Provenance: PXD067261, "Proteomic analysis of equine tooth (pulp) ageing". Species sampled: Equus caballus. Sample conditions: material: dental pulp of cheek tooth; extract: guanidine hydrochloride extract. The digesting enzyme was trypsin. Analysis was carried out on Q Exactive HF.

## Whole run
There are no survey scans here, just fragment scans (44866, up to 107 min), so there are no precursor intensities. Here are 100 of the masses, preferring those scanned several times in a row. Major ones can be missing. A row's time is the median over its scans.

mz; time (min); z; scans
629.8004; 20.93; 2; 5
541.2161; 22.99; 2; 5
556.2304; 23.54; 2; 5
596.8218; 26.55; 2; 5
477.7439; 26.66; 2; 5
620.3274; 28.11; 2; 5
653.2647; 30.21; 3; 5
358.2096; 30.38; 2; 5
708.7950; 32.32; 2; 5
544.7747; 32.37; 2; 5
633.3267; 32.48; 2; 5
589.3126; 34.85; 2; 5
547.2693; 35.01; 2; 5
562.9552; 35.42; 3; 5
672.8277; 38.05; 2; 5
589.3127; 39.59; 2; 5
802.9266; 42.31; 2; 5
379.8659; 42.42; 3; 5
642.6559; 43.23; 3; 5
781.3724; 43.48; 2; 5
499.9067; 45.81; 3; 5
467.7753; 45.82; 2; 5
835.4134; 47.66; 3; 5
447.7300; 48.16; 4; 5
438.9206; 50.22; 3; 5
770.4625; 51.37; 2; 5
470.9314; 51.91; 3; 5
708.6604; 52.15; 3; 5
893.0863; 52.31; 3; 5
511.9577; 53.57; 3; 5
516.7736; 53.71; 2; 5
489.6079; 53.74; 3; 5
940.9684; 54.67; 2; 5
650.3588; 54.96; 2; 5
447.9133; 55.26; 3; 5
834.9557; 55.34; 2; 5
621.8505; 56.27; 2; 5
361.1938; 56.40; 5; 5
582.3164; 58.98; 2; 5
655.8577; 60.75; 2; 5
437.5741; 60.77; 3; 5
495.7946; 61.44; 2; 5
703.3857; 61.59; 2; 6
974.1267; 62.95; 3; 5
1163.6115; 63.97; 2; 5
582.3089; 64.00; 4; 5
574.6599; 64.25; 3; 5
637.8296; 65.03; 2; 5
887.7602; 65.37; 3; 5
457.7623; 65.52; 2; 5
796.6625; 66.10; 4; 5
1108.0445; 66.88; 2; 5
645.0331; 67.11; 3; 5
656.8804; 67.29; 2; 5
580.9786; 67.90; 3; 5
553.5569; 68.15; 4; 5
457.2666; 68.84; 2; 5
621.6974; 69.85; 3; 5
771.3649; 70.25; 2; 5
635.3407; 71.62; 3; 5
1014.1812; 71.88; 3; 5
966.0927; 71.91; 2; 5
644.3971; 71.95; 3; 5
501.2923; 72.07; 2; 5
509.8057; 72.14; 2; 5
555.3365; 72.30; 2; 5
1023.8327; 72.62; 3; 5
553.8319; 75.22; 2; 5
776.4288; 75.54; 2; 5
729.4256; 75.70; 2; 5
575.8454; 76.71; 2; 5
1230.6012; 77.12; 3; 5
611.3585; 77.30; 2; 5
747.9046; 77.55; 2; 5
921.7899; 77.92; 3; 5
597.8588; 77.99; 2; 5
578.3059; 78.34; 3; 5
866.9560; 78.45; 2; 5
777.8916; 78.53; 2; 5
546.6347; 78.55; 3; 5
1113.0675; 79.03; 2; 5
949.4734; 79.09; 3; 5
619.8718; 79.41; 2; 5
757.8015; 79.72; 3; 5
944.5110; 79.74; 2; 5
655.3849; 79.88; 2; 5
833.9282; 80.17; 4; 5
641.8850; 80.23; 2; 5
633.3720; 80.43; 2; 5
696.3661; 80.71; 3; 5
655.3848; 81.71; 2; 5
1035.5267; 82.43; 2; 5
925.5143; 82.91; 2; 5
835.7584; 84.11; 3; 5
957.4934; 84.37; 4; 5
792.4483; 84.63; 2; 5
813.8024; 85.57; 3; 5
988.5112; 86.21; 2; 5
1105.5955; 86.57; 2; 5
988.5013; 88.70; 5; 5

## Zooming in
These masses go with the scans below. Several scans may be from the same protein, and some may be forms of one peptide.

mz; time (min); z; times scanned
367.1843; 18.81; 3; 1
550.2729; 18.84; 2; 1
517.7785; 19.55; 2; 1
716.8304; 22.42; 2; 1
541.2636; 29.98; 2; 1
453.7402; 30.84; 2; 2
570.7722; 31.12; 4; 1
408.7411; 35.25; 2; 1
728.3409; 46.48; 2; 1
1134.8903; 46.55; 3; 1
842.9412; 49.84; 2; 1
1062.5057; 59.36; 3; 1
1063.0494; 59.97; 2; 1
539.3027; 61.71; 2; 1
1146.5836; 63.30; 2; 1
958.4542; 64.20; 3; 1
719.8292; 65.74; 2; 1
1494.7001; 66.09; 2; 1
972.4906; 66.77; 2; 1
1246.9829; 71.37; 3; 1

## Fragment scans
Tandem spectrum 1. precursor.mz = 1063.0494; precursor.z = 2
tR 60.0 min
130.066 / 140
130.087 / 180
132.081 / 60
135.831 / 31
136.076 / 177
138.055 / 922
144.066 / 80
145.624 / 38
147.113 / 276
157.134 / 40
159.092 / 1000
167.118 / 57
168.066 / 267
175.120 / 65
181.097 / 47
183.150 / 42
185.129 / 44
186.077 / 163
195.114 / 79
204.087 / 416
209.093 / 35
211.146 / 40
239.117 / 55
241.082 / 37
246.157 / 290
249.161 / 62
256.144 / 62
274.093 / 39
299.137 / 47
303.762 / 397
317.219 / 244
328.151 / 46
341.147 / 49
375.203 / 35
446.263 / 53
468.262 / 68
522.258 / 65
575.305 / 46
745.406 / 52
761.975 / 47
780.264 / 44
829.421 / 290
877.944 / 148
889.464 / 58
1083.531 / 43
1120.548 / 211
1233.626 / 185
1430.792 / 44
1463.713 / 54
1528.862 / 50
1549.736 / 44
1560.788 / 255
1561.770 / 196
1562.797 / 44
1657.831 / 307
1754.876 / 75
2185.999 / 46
Explained peaks:
147.113,y1
317.219,y3
446.263,y4
575.305,y5
745.406,y7
889.464,y9
1120.548,y12
1233.626,y13
1463.713,y15
1560.788,y16
1657.831,y17
829.421,y17(2+)
1754.876,y18
877.944,y18(2+)
185.129,b2
468.262,b4
130.087,y1-17
167.118,b2-18
157.134,a2
195.114,int. PP
328.151,int. PTE
522.258,int. PPPTE
159.092,immonium W
Peptide: IAWPPPTELGSSGSGLEEGIK (secure, 99%)
Protein: LIM domain and actin binding 1 (LIMA1, F6R0Q5)

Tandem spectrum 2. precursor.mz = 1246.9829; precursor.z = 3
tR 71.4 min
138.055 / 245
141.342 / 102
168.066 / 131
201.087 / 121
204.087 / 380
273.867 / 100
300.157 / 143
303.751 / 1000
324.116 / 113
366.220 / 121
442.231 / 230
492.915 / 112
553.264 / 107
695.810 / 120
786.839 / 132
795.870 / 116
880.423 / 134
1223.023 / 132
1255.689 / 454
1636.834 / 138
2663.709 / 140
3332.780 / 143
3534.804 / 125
Explained peaks:
1255.689,y12
201.087,b2
300.157,b3
442.231,b5
Peptide: AEVAAIYEPPQIGTQNSLELLEDPKADVVDEIAAK at M+2 (uncertain, 55%)
Protein: Nuclear protein localization protein 4 homolog (NPLOC4, A0A9L0T901), if the peptide is right

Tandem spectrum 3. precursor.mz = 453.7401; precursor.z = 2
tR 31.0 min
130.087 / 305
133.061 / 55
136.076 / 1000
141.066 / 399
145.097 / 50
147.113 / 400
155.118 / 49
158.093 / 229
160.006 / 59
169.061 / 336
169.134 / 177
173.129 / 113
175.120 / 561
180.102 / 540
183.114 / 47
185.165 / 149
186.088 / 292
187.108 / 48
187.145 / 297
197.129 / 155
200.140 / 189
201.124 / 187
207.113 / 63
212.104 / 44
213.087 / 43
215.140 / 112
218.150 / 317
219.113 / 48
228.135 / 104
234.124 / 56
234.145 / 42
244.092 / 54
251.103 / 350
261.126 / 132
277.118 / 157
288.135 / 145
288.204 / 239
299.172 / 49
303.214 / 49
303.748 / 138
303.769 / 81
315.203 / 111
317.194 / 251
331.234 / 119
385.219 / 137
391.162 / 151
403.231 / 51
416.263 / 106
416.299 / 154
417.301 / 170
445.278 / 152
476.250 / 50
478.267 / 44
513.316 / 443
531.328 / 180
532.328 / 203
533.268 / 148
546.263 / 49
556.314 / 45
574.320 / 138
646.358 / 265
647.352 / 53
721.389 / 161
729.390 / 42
Explained peaks:
147.113,y1
218.150,y2
331.234,y3
445.278,y4
574.320,y5
721.389,y6
186.088,b2
130.087,y1-17
200.140,y2-18
201.124,y2-17
556.314,y5-18
169.061,b2-17
158.093,a2
299.172,int. NLA
391.162,int. NFE
Peptide: ANFENLAK (probable, 95%)
Protein: Src substrate cortactin (CTTN, F6WKM3)

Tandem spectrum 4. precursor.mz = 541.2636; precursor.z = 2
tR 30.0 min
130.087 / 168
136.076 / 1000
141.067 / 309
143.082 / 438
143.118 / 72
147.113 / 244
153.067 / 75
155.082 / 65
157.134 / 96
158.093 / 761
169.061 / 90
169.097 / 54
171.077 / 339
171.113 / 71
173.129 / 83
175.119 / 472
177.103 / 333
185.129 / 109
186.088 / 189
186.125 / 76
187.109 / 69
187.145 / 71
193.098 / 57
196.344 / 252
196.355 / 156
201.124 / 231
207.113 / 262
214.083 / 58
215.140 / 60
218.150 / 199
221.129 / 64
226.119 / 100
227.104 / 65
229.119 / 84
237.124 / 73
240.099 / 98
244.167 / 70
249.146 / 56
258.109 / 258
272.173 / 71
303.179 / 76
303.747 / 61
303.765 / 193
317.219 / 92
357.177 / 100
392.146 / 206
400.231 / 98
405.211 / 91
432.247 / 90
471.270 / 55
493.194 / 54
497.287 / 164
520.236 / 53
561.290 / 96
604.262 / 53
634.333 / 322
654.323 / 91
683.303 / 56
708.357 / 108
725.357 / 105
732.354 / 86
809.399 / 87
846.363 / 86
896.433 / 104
Explained peaks:
147.113,y1
218.150,y2
317.219,y3
432.247,y4
561.290,y5
708.357,y6
809.399,y7
405.211,y7(2+)
896.433,y8
186.088,b2
130.087,y1-17
201.124,y2-17
169.061,b2-17
846.363,b8-18
158.093,a2
392.146,int. FED
493.194,int. TFED
Peptide: NASTFEDVAK (secure, 99%)
Protein: Src substrate cortactin (CTTN, F6WKM3)

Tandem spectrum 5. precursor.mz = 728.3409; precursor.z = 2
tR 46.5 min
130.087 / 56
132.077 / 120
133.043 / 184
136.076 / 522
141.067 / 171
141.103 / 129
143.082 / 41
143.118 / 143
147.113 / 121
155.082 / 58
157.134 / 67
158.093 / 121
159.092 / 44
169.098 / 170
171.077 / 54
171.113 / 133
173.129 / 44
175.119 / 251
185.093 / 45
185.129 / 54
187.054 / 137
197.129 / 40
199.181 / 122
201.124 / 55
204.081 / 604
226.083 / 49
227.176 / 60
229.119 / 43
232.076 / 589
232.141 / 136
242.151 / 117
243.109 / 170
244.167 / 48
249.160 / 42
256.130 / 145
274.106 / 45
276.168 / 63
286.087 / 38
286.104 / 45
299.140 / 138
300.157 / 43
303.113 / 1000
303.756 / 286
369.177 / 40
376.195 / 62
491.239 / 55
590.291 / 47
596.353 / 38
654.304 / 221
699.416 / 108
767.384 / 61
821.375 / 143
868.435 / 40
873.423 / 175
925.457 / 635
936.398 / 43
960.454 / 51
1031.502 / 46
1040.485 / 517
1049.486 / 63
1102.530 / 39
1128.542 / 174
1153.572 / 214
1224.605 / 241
Explained peaks:
175.119,y1
232.141,y2
491.239,y4
654.304,y5
767.384,y6
868.435,y7
925.457,y8
1040.485,y9
1153.572,y10
1224.605,y11
232.076,b2
303.113,b3
158.093,y1-17
133.043,a1
204.081,a2
143.082,int. AA
157.134,int. AL-28
185.129,int. AL
201.124,int. LD-28
229.119,int. LD
274.106,int. DGT
300.157,int. ALD
136.076,immonium Y
Peptide: C[Carbamidomethyl]AALDGTIYC[Carbamidomethyl]VGR (secure, 99%)
Protein: BTB domain-containing protein (LOC111771768, A0A3Q2KYR8)

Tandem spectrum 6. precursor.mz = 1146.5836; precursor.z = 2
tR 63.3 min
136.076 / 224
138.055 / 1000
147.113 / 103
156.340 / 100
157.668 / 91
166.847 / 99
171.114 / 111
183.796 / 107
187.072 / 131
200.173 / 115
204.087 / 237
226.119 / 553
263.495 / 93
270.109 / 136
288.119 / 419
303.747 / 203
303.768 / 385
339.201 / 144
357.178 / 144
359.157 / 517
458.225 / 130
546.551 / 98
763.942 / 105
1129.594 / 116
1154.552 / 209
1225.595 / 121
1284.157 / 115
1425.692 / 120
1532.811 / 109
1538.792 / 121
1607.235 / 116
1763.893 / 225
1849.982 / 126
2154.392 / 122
Explained peaks:
147.113,y1
1154.552,y10
1225.595,y11
1538.792,y14
1763.893,y16
288.119,b3
359.157,b4
458.225,b5
270.109,b3-18
339.201,int. PQL
357.178,int. DAVA
136.076,immonium Y
Peptide: ATDAVAPQLSLANC[Carbamidomethyl]YEVLSAAK (probable, 90%)
Protein: BTB domain-containing protein (LOC111771768, A0A3Q2KYR8)

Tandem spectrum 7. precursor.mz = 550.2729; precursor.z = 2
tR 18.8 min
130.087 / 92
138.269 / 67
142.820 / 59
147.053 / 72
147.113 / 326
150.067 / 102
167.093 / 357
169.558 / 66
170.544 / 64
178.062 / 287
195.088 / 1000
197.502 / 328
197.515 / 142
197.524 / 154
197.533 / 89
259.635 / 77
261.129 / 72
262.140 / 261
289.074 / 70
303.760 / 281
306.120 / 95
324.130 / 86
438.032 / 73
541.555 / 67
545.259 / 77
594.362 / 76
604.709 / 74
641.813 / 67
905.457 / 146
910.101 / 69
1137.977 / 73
Explained peaks:
147.113,y1
262.140,y2
905.457,y9
195.088,b2
324.130,b3
130.087,y1-17
306.120,b3-18
167.093,a2
Peptide: GHEGVTSAVDK (probable, 90%)
Protein: CD151 molecule (CD151, F6RLK0)

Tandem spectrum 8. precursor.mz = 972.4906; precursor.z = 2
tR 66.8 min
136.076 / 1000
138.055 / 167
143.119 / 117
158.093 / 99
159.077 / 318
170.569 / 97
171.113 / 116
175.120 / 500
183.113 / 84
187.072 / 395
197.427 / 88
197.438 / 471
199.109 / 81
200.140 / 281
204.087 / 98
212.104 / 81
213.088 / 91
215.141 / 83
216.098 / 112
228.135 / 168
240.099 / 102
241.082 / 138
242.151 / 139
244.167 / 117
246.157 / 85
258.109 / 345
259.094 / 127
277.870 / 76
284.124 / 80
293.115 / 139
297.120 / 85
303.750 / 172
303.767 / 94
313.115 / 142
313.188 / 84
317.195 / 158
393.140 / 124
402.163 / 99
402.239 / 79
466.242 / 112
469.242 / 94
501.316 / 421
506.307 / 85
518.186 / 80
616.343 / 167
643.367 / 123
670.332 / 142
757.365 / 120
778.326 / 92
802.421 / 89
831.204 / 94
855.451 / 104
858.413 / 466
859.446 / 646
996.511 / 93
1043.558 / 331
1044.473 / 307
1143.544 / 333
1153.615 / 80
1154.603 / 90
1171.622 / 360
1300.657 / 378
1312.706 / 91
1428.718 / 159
Explained peaks:
175.120,y1
246.157,y2
317.195,y3
501.316,y5
616.343,y6
802.421,y7
859.446,y8
1043.558,y10
1171.622,y11
1300.657,y12
1428.718,y13
187.072,b2
258.109,b3
402.163,b5
158.093,y1-17
1153.615,y11-18
1154.603,y11-17
240.099,b3-18
159.077,a2
143.119,int. GL-28
171.113,int. GL
216.098,int. ASG
242.151,int. LQ
313.188,int. QAL
Peptide: DAASGLQEQALGWDALAAR at M+1 (secure, 99%)
Protein: Multimerin-2 (MMRN2, F6SH74)

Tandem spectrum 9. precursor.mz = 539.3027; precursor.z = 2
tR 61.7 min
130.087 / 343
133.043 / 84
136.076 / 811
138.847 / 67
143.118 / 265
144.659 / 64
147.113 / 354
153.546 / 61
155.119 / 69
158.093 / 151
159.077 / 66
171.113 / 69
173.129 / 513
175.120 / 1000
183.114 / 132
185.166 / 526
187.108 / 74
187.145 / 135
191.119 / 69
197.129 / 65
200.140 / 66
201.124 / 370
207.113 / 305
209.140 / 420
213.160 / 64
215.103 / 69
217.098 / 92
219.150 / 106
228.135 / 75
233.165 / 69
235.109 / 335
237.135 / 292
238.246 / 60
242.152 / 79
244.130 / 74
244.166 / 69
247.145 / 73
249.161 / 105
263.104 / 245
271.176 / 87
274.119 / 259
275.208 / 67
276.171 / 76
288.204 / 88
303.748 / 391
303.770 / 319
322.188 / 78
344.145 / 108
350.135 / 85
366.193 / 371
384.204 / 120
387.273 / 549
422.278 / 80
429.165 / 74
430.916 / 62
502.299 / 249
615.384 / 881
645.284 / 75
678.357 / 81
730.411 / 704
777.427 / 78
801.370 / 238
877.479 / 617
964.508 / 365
Explained peaks:
175.120,y1
288.204,y2
387.273,y3
502.299,y4
615.384,y5
730.411,y6
877.479,y7
964.508,y8
201.124,b2
158.093,y1-17
271.176,y2-17
183.114,b2-18
173.129,a2
185.166,int. VI-28
187.108,int. DV-28
207.113,int. SF-28
213.160,int. VI
215.103,int. DV
217.098,int. SF-18
235.109,int. SF
263.104,int. FD
344.145,int. DLD
350.135,int. SFD
Peptide: LSFDLDVIR (secure, 99%)
Protein: Multimerin-2 (MMRN2, F6SH74)

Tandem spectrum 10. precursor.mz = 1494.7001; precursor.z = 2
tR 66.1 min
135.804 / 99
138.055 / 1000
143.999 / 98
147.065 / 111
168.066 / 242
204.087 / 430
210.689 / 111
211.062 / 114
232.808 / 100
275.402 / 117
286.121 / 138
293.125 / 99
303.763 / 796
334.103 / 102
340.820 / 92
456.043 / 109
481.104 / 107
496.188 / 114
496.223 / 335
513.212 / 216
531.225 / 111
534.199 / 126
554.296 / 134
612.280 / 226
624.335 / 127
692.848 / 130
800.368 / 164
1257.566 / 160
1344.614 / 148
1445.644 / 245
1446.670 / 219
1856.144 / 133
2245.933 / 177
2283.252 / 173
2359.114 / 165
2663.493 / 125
Explained peaks:
624.335,y5
1257.566,y11
1344.614,y12
1445.644,y13
286.121,b3
531.225,b6
513.212,b6-18
612.280,b7-18
Peptide: MGPSSAVPGDSMQLAITSGNEEGFFTTQK at M+1 (uncertain, 60%)
Protein: Fibulin-1 (FBLN1, A0A5F5PHD4), if the peptide is right

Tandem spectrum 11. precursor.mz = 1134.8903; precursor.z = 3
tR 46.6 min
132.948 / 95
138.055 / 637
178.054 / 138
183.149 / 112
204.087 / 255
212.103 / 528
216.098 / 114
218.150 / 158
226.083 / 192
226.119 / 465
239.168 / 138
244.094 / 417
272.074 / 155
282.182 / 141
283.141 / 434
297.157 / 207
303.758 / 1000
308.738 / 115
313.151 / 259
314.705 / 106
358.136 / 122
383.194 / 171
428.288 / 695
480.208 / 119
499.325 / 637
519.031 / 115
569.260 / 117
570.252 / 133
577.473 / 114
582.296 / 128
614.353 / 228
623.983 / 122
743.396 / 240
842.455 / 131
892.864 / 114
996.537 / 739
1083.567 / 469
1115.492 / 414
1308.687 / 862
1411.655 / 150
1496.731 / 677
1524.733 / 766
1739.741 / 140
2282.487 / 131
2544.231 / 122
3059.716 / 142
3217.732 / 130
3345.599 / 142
Explained peaks:
218.150,y2
428.288,y4
499.325,y5
614.353,y6
743.396,y7
996.537,y10
1083.567,y11
1308.687,y13
244.094,b2
358.136,b3
1115.492,b9
1411.655,b12
1524.733,b13
226.083,b2-18
216.098,a2
1496.731,a13
212.103,int. PN
226.119,int. PQ
282.182,int. API
283.141,int. PNA
297.157,int. PAQ
313.151,int. PQS
383.194,int. PGVE
569.260,int. PGVEDA
570.252,int. PNAGET
Peptide: NENEETLERPAQIPNAGETPQSPGVEDAPIAK at M+1 (favoured, 80%) / NENEETLERPAQIPN[Deamidated]AGETPQSPGVEDAPIAK (outside chance, 10%)
Protein: LIM domain and actin binding 1 (LIMA1, F6R0Q5)

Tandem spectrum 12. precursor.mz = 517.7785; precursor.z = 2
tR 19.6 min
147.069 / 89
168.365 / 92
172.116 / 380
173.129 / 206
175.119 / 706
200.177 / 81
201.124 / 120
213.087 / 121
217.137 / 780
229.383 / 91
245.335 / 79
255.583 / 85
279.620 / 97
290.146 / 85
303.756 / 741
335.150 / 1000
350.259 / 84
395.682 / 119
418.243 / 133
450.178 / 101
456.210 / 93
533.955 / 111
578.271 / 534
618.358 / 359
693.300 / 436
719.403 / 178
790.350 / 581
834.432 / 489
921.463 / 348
Explained peaks:
175.119,y1
290.146,y2
418.243,y3
618.358,y5
719.403,y6
834.432,y7
921.463,y8
201.124,b2
173.129,a2
Peptide: LSDTSIKDR (secure, 99%)
Protein: LIM domain and actin binding 1 (LIMA1, F6R0Q5)
Apparently also in the isolation window: MLPDKDC[Carbamidomethyl]R, 2+, precursor 517.74. Ions: y2 335.150, y3 450.178, y4 578.271, y5 693.300, y6 790.350

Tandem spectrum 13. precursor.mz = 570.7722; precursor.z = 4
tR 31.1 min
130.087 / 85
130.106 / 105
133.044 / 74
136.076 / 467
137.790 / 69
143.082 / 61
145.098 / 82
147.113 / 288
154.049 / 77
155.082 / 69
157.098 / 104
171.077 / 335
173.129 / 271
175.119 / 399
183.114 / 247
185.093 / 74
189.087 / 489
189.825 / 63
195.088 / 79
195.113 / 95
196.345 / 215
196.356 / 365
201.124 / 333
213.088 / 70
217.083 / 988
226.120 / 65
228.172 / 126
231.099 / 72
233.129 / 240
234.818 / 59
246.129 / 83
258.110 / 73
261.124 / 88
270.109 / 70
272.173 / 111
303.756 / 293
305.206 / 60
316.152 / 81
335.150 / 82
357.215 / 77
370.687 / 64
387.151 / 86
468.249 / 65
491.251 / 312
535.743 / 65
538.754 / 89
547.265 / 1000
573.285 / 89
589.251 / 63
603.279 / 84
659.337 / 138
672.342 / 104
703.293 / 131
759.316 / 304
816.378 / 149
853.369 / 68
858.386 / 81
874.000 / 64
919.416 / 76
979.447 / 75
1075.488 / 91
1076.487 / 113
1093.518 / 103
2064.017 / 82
Explained peaks:
175.119,y1
335.150,y2
491.251,y3
246.129,y3(2+)
1093.518,y8
547.265,y8(2+)
201.124,b2
589.251,y4-17
703.293,y5-17
816.378,y6-17
979.447,y7-17
1076.487,y8-17
538.754,y8-17(2+)
853.369,y13-18(2+)
1075.488,y17-17(2+)
183.114,b2-18
173.129,a2
316.152,int. SEV
357.215,int. EVK
387.151,int. EEQ
603.279,int. PYLND
133.044,immonium C(cam)
136.076,immonium Y
Peptide: ISEVKEEQEDPYLNDRC[Carbamidomethyl]R (probable, 90%)
Protein: Fibulin-1 (FBLN1, A0A5F5PHD4)

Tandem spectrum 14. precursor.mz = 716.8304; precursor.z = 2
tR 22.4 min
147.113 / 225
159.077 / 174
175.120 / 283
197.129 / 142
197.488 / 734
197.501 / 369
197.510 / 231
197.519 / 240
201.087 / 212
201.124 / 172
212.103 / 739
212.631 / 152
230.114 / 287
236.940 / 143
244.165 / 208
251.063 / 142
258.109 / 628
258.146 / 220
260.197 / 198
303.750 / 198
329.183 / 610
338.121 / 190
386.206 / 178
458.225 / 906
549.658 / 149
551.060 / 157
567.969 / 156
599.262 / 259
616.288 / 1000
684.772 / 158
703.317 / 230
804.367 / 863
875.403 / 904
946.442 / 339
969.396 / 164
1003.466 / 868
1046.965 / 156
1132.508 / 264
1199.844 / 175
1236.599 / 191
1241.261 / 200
Explained peaks:
175.120,y1
616.288,y5
703.317,y6
804.367,y7
875.403,y8
946.442,y9
1003.466,y10
1132.508,y11
159.077,b2
230.114,b3
599.262,y5-17
212.103,b3-18
201.087,int. AE
258.109,int. AEG
Peptide: ASAAEGAATSPPSC[Carbamidomethyl]R (secure, 99%)
Protein: BTB domain-containing protein (LOC111771768, A0A3Q2KYR8)

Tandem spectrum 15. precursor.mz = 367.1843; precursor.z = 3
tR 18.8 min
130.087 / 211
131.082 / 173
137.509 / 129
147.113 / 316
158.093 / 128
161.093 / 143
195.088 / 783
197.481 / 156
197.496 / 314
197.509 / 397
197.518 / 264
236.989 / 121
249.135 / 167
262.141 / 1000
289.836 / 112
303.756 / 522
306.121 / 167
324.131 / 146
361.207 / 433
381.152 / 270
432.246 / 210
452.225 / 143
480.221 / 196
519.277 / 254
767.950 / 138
The same neutral mass as scan 7, at another charge and at about the same time. Shared peaks include that scan's b2, b3, y1 and y2.
Explained peaks:
147.113,y1
262.141,y2
361.207,y3
432.246,y4
519.277,y5
195.088,b2
324.131,b3
381.152,b4
480.221,b5
130.087,y1-17
306.121,b3-18
452.225,a5
Peptide: GHEGVTSAVDK (secure, 99%)
Protein: CD151 molecule (CD151, F6RLK0)

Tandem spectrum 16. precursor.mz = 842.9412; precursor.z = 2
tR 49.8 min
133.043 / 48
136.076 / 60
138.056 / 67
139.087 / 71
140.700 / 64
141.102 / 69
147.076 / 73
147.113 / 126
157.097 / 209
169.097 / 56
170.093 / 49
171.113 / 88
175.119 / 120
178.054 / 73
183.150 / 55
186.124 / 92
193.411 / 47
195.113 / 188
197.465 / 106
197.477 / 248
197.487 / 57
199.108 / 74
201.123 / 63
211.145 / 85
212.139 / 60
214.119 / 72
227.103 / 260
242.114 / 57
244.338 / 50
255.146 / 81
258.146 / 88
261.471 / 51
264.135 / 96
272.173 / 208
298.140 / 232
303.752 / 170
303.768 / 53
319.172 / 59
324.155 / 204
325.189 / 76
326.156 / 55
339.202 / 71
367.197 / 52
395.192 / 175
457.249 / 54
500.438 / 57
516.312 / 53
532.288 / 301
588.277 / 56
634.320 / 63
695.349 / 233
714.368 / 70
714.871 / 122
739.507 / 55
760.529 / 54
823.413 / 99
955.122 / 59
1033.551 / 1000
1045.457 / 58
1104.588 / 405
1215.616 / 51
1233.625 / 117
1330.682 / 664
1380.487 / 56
Explained peaks:
175.119,y1
272.173,y2
532.288,y4
695.349,y5
823.413,y6
1033.551,y8
1104.588,y9
1233.625,y10
1330.682,y11
714.368,y12(2+)
171.113,b2
258.146,b3
255.146,y2-17
1215.616,y10-18
634.320,b7-18
141.102,int. AP-28
169.097,int. AP
183.150,int. PI-28
195.113,int. PP
199.108,int. PE-28
211.145,int. PI
227.103,int. PE
242.114,int. GSP
298.140,int. PEA
324.155,int. PPE
339.202,int. PIQ
395.192,int. PPEA
136.076,immonium Y
714.871,y12(2+) iso1
Peptide: LGSPPEAPIQYPYPR (secure, 99%)
Protein: LIM domain and actin binding 1 (LIMA1, F6R0Q5)

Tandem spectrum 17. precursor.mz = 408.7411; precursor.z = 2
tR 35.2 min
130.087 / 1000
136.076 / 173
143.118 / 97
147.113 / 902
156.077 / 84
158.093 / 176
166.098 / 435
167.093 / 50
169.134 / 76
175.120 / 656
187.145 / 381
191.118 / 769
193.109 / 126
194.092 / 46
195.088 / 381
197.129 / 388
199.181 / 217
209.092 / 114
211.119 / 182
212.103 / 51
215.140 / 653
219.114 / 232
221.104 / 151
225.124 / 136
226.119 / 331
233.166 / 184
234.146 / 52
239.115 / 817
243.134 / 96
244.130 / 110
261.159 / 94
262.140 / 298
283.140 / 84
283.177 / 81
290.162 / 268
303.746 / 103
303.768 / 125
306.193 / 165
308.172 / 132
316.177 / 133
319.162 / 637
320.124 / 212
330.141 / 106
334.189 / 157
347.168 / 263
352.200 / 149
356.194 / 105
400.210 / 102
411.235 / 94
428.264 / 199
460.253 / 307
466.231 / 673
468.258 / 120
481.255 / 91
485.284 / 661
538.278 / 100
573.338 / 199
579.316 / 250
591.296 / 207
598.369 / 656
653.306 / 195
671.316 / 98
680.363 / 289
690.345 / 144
Explained peaks:
175.120,y1
428.264,y4
485.284,y5
598.369,y6
219.114,b2
158.093,y1-17
411.235,y4-17
468.258,b5-18
191.118,a2
212.103,int. GPG
Peptide: AFLGPGVR (secure, 98%)
Protein: Acyl-CoA thioesterase 4 (ACOT4, F6ULK6)

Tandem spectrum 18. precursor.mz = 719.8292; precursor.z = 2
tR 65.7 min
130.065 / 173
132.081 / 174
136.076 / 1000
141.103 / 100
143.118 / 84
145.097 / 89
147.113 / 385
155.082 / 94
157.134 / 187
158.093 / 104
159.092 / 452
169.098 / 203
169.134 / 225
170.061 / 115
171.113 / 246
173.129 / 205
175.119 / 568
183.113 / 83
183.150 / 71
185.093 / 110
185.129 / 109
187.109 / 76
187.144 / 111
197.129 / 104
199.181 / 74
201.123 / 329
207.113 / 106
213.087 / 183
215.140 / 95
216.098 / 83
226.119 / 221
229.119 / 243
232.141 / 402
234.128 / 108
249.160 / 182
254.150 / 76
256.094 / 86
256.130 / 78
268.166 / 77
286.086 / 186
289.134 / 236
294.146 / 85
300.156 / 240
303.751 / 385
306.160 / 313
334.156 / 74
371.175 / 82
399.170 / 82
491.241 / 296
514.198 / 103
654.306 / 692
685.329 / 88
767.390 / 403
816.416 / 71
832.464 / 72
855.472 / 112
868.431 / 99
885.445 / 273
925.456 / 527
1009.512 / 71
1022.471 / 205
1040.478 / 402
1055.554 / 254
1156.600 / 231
Against scan 5, the neutral mass is about 17.02 Da lighter. The peaks in common include scan 5's y1, y2, y4, y5, y6, y7, y8 and y9. Shifted by that mass: that scan's b3 to 286.086.
Explained peaks:
175.119,y1
232.141,y2
491.241,y4
654.306,y5
767.390,y6
868.431,y7
925.456,y8
1040.478,y9
286.086,b3
399.170,b4
514.198,b5
158.093,y1-17
1022.471,y9-18
371.175,a4
300.156,int. ALD
136.076,immonium Y
Peptide: C[Pyro-carbamidomethyl]AALDGTIYC[Carbamidomethyl]VGR (favoured, 70%)
Protein: BTB domain-containing protein (LOC111771768, A0A3Q2KYR8), if the peptide is right

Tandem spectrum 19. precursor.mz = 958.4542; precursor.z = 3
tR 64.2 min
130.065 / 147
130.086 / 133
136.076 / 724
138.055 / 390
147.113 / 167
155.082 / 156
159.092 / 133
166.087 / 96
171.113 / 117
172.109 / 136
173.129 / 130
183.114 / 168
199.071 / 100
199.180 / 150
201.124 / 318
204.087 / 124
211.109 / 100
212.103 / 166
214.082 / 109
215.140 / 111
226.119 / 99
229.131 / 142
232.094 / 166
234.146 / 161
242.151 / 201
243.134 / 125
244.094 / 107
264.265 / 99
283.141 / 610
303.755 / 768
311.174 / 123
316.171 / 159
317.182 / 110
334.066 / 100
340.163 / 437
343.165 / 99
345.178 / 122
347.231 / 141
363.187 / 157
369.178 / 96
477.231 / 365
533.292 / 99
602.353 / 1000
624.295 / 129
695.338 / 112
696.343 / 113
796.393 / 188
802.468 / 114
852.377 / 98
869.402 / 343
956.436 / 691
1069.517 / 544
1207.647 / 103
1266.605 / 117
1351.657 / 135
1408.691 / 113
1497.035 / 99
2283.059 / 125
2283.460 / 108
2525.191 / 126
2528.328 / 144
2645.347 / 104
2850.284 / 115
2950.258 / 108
Explained peaks:
147.113,y1
363.187,y3
477.231,y4
624.295,y5
695.338,y6
869.402,y8
956.436,y9
1069.517,y10
1351.657,y13
1408.691,y14
201.124,b2
130.086,y1-17
345.178,y3-18
852.377,y8-17
183.114,b2-18
173.129,a2
212.103,int. GPG
283.141,int. PGQ
311.174,int. VGPG
340.163,int. GPGQ
136.076,immonium Y
Peptide: ISENSYSLDDLEVGPGQLSSSAFNSEK (probable, 90%)
Protein: LIM domain and actin binding 1 (LIMA1, F6R0Q5)

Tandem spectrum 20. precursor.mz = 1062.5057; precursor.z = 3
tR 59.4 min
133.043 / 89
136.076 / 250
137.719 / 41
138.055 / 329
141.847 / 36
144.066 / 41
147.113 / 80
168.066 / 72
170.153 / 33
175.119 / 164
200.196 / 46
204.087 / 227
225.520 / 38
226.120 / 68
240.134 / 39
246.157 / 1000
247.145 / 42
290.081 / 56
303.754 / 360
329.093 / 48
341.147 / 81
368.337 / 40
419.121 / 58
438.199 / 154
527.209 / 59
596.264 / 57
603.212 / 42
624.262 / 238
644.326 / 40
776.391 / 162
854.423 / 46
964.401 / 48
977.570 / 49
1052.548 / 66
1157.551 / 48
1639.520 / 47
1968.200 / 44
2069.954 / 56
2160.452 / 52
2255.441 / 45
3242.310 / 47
Explained peaks:
175.119,y1
246.157,y2
1157.551,y23(2+)
247.145,b2
854.423,y7-17
226.120,int. PGA
341.147,int. PQD
438.199,int. PPQD
527.209,int. PQDGE
624.262,int. PPQDGE
Peptide: FVPPQDGEPGADAGAGGSFEPESLRAPWDAR at M+2 (uncertain, 60%)
Protein: BTB domain-containing protein (LOC111771768, A0A3Q2KYR8), if the peptide is right

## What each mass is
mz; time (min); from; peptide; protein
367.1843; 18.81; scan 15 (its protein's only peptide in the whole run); GHEGVTSAVDK; CD151 (rests on one peptide)
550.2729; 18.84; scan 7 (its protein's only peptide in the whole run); GHEGVTSAVDK; CD151 (rests on one peptide)
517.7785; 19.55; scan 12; LSDTSIKDR; LIMA1
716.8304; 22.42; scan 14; ASAAEGAATSPPSC[Carbamidomethyl]R; BTB domain-containing protein (A0A3Q2KYR8)
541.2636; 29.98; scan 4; NASTFEDVAK; CTTN
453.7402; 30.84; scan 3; ANFENLAK; CTTN
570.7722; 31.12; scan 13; ISEVKEEQEDPYLNDRC[Carbamidomethyl]R; FBLN1
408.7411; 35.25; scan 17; AFLGPGVR; ACOT4
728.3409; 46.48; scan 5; C[Carbamidomethyl]AALDGTIYC[Carbamidomethyl]VGR; BTB domain-containing protein (A0A3Q2KYR8)
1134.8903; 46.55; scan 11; NENEETLERPAQIPNAGETPQSPGVEDAPIAK at M+1 (uncertain); LIMA1
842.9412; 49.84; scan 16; LGSPPEAPIQYPYPR; LIMA1
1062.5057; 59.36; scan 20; FVPPQDGEPGADAGAGGSFEPESLRAPWDAR at M+2 (uncertain); BTB domain-containing protein (A0A3Q2KYR8), if the peptide is right
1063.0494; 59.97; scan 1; IAWPPPTELGSSGSGLEEGIK; LIMA1
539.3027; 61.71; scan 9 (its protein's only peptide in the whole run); LSFDLDVIR; MMRN2 (rests on one peptide)
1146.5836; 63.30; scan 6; ATDAVAPQLSLANC[Carbamidomethyl]YEVLSAAK; BTB domain-containing protein (A0A3Q2KYR8)
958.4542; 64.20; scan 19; ISENSYSLDDLEVGPGQLSSSAFNSEK; LIMA1
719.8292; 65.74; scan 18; C[Pyro-carbamidomethyl]AALDGTIYC[Carbamidomethyl]VGR (uncertain); BTB domain-containing protein (A0A3Q2KYR8), if the peptide is right
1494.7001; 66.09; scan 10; MGPSSAVPGDSMQLAITSGNEEGFFTTQK at M+1 (uncertain); FBLN1, if the peptide is right
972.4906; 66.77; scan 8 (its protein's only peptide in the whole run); DAASGLQEQALGWDALAAR at M+1; MMRN2 (rests on one peptide)
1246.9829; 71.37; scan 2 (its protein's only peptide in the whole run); AEVAAIYEPPQIGTQNSLELLEDPKADVVDEIAAK at M+2 (uncertain); NPLOC4, if the peptide is right (rests on one peptide)

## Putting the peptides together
- Scans 1, 11, 12, 16 and 19: 5 peptides of LIM domain and actin binding 1 (LIMA1, F6R0Q5). These scans cover residues 130-144, 224-250, 262-270, 470-501 and 531-551 of its 761 residues.
- Scans 3 and 4: 2 peptides of Src substrate cortactin (CTTN, F6WKM3). These scans cover residues 320-329 and 352-359 of its 548 residues.
- Scans 5, 6 and 14: 3 peptides of BTB domain-containing protein (LOC111771768, A0A3Q2KYR8). These scans cover residues 88-102, 273-294 and 606-618 of its 676 residues. Scans 18 and 20 may belong here too.
- Scans 8 and 9: 2 peptides of Multimerin-2 (MMRN2, F6SH74). These scans cover residues 494-502 and 640-658 of its 916 residues.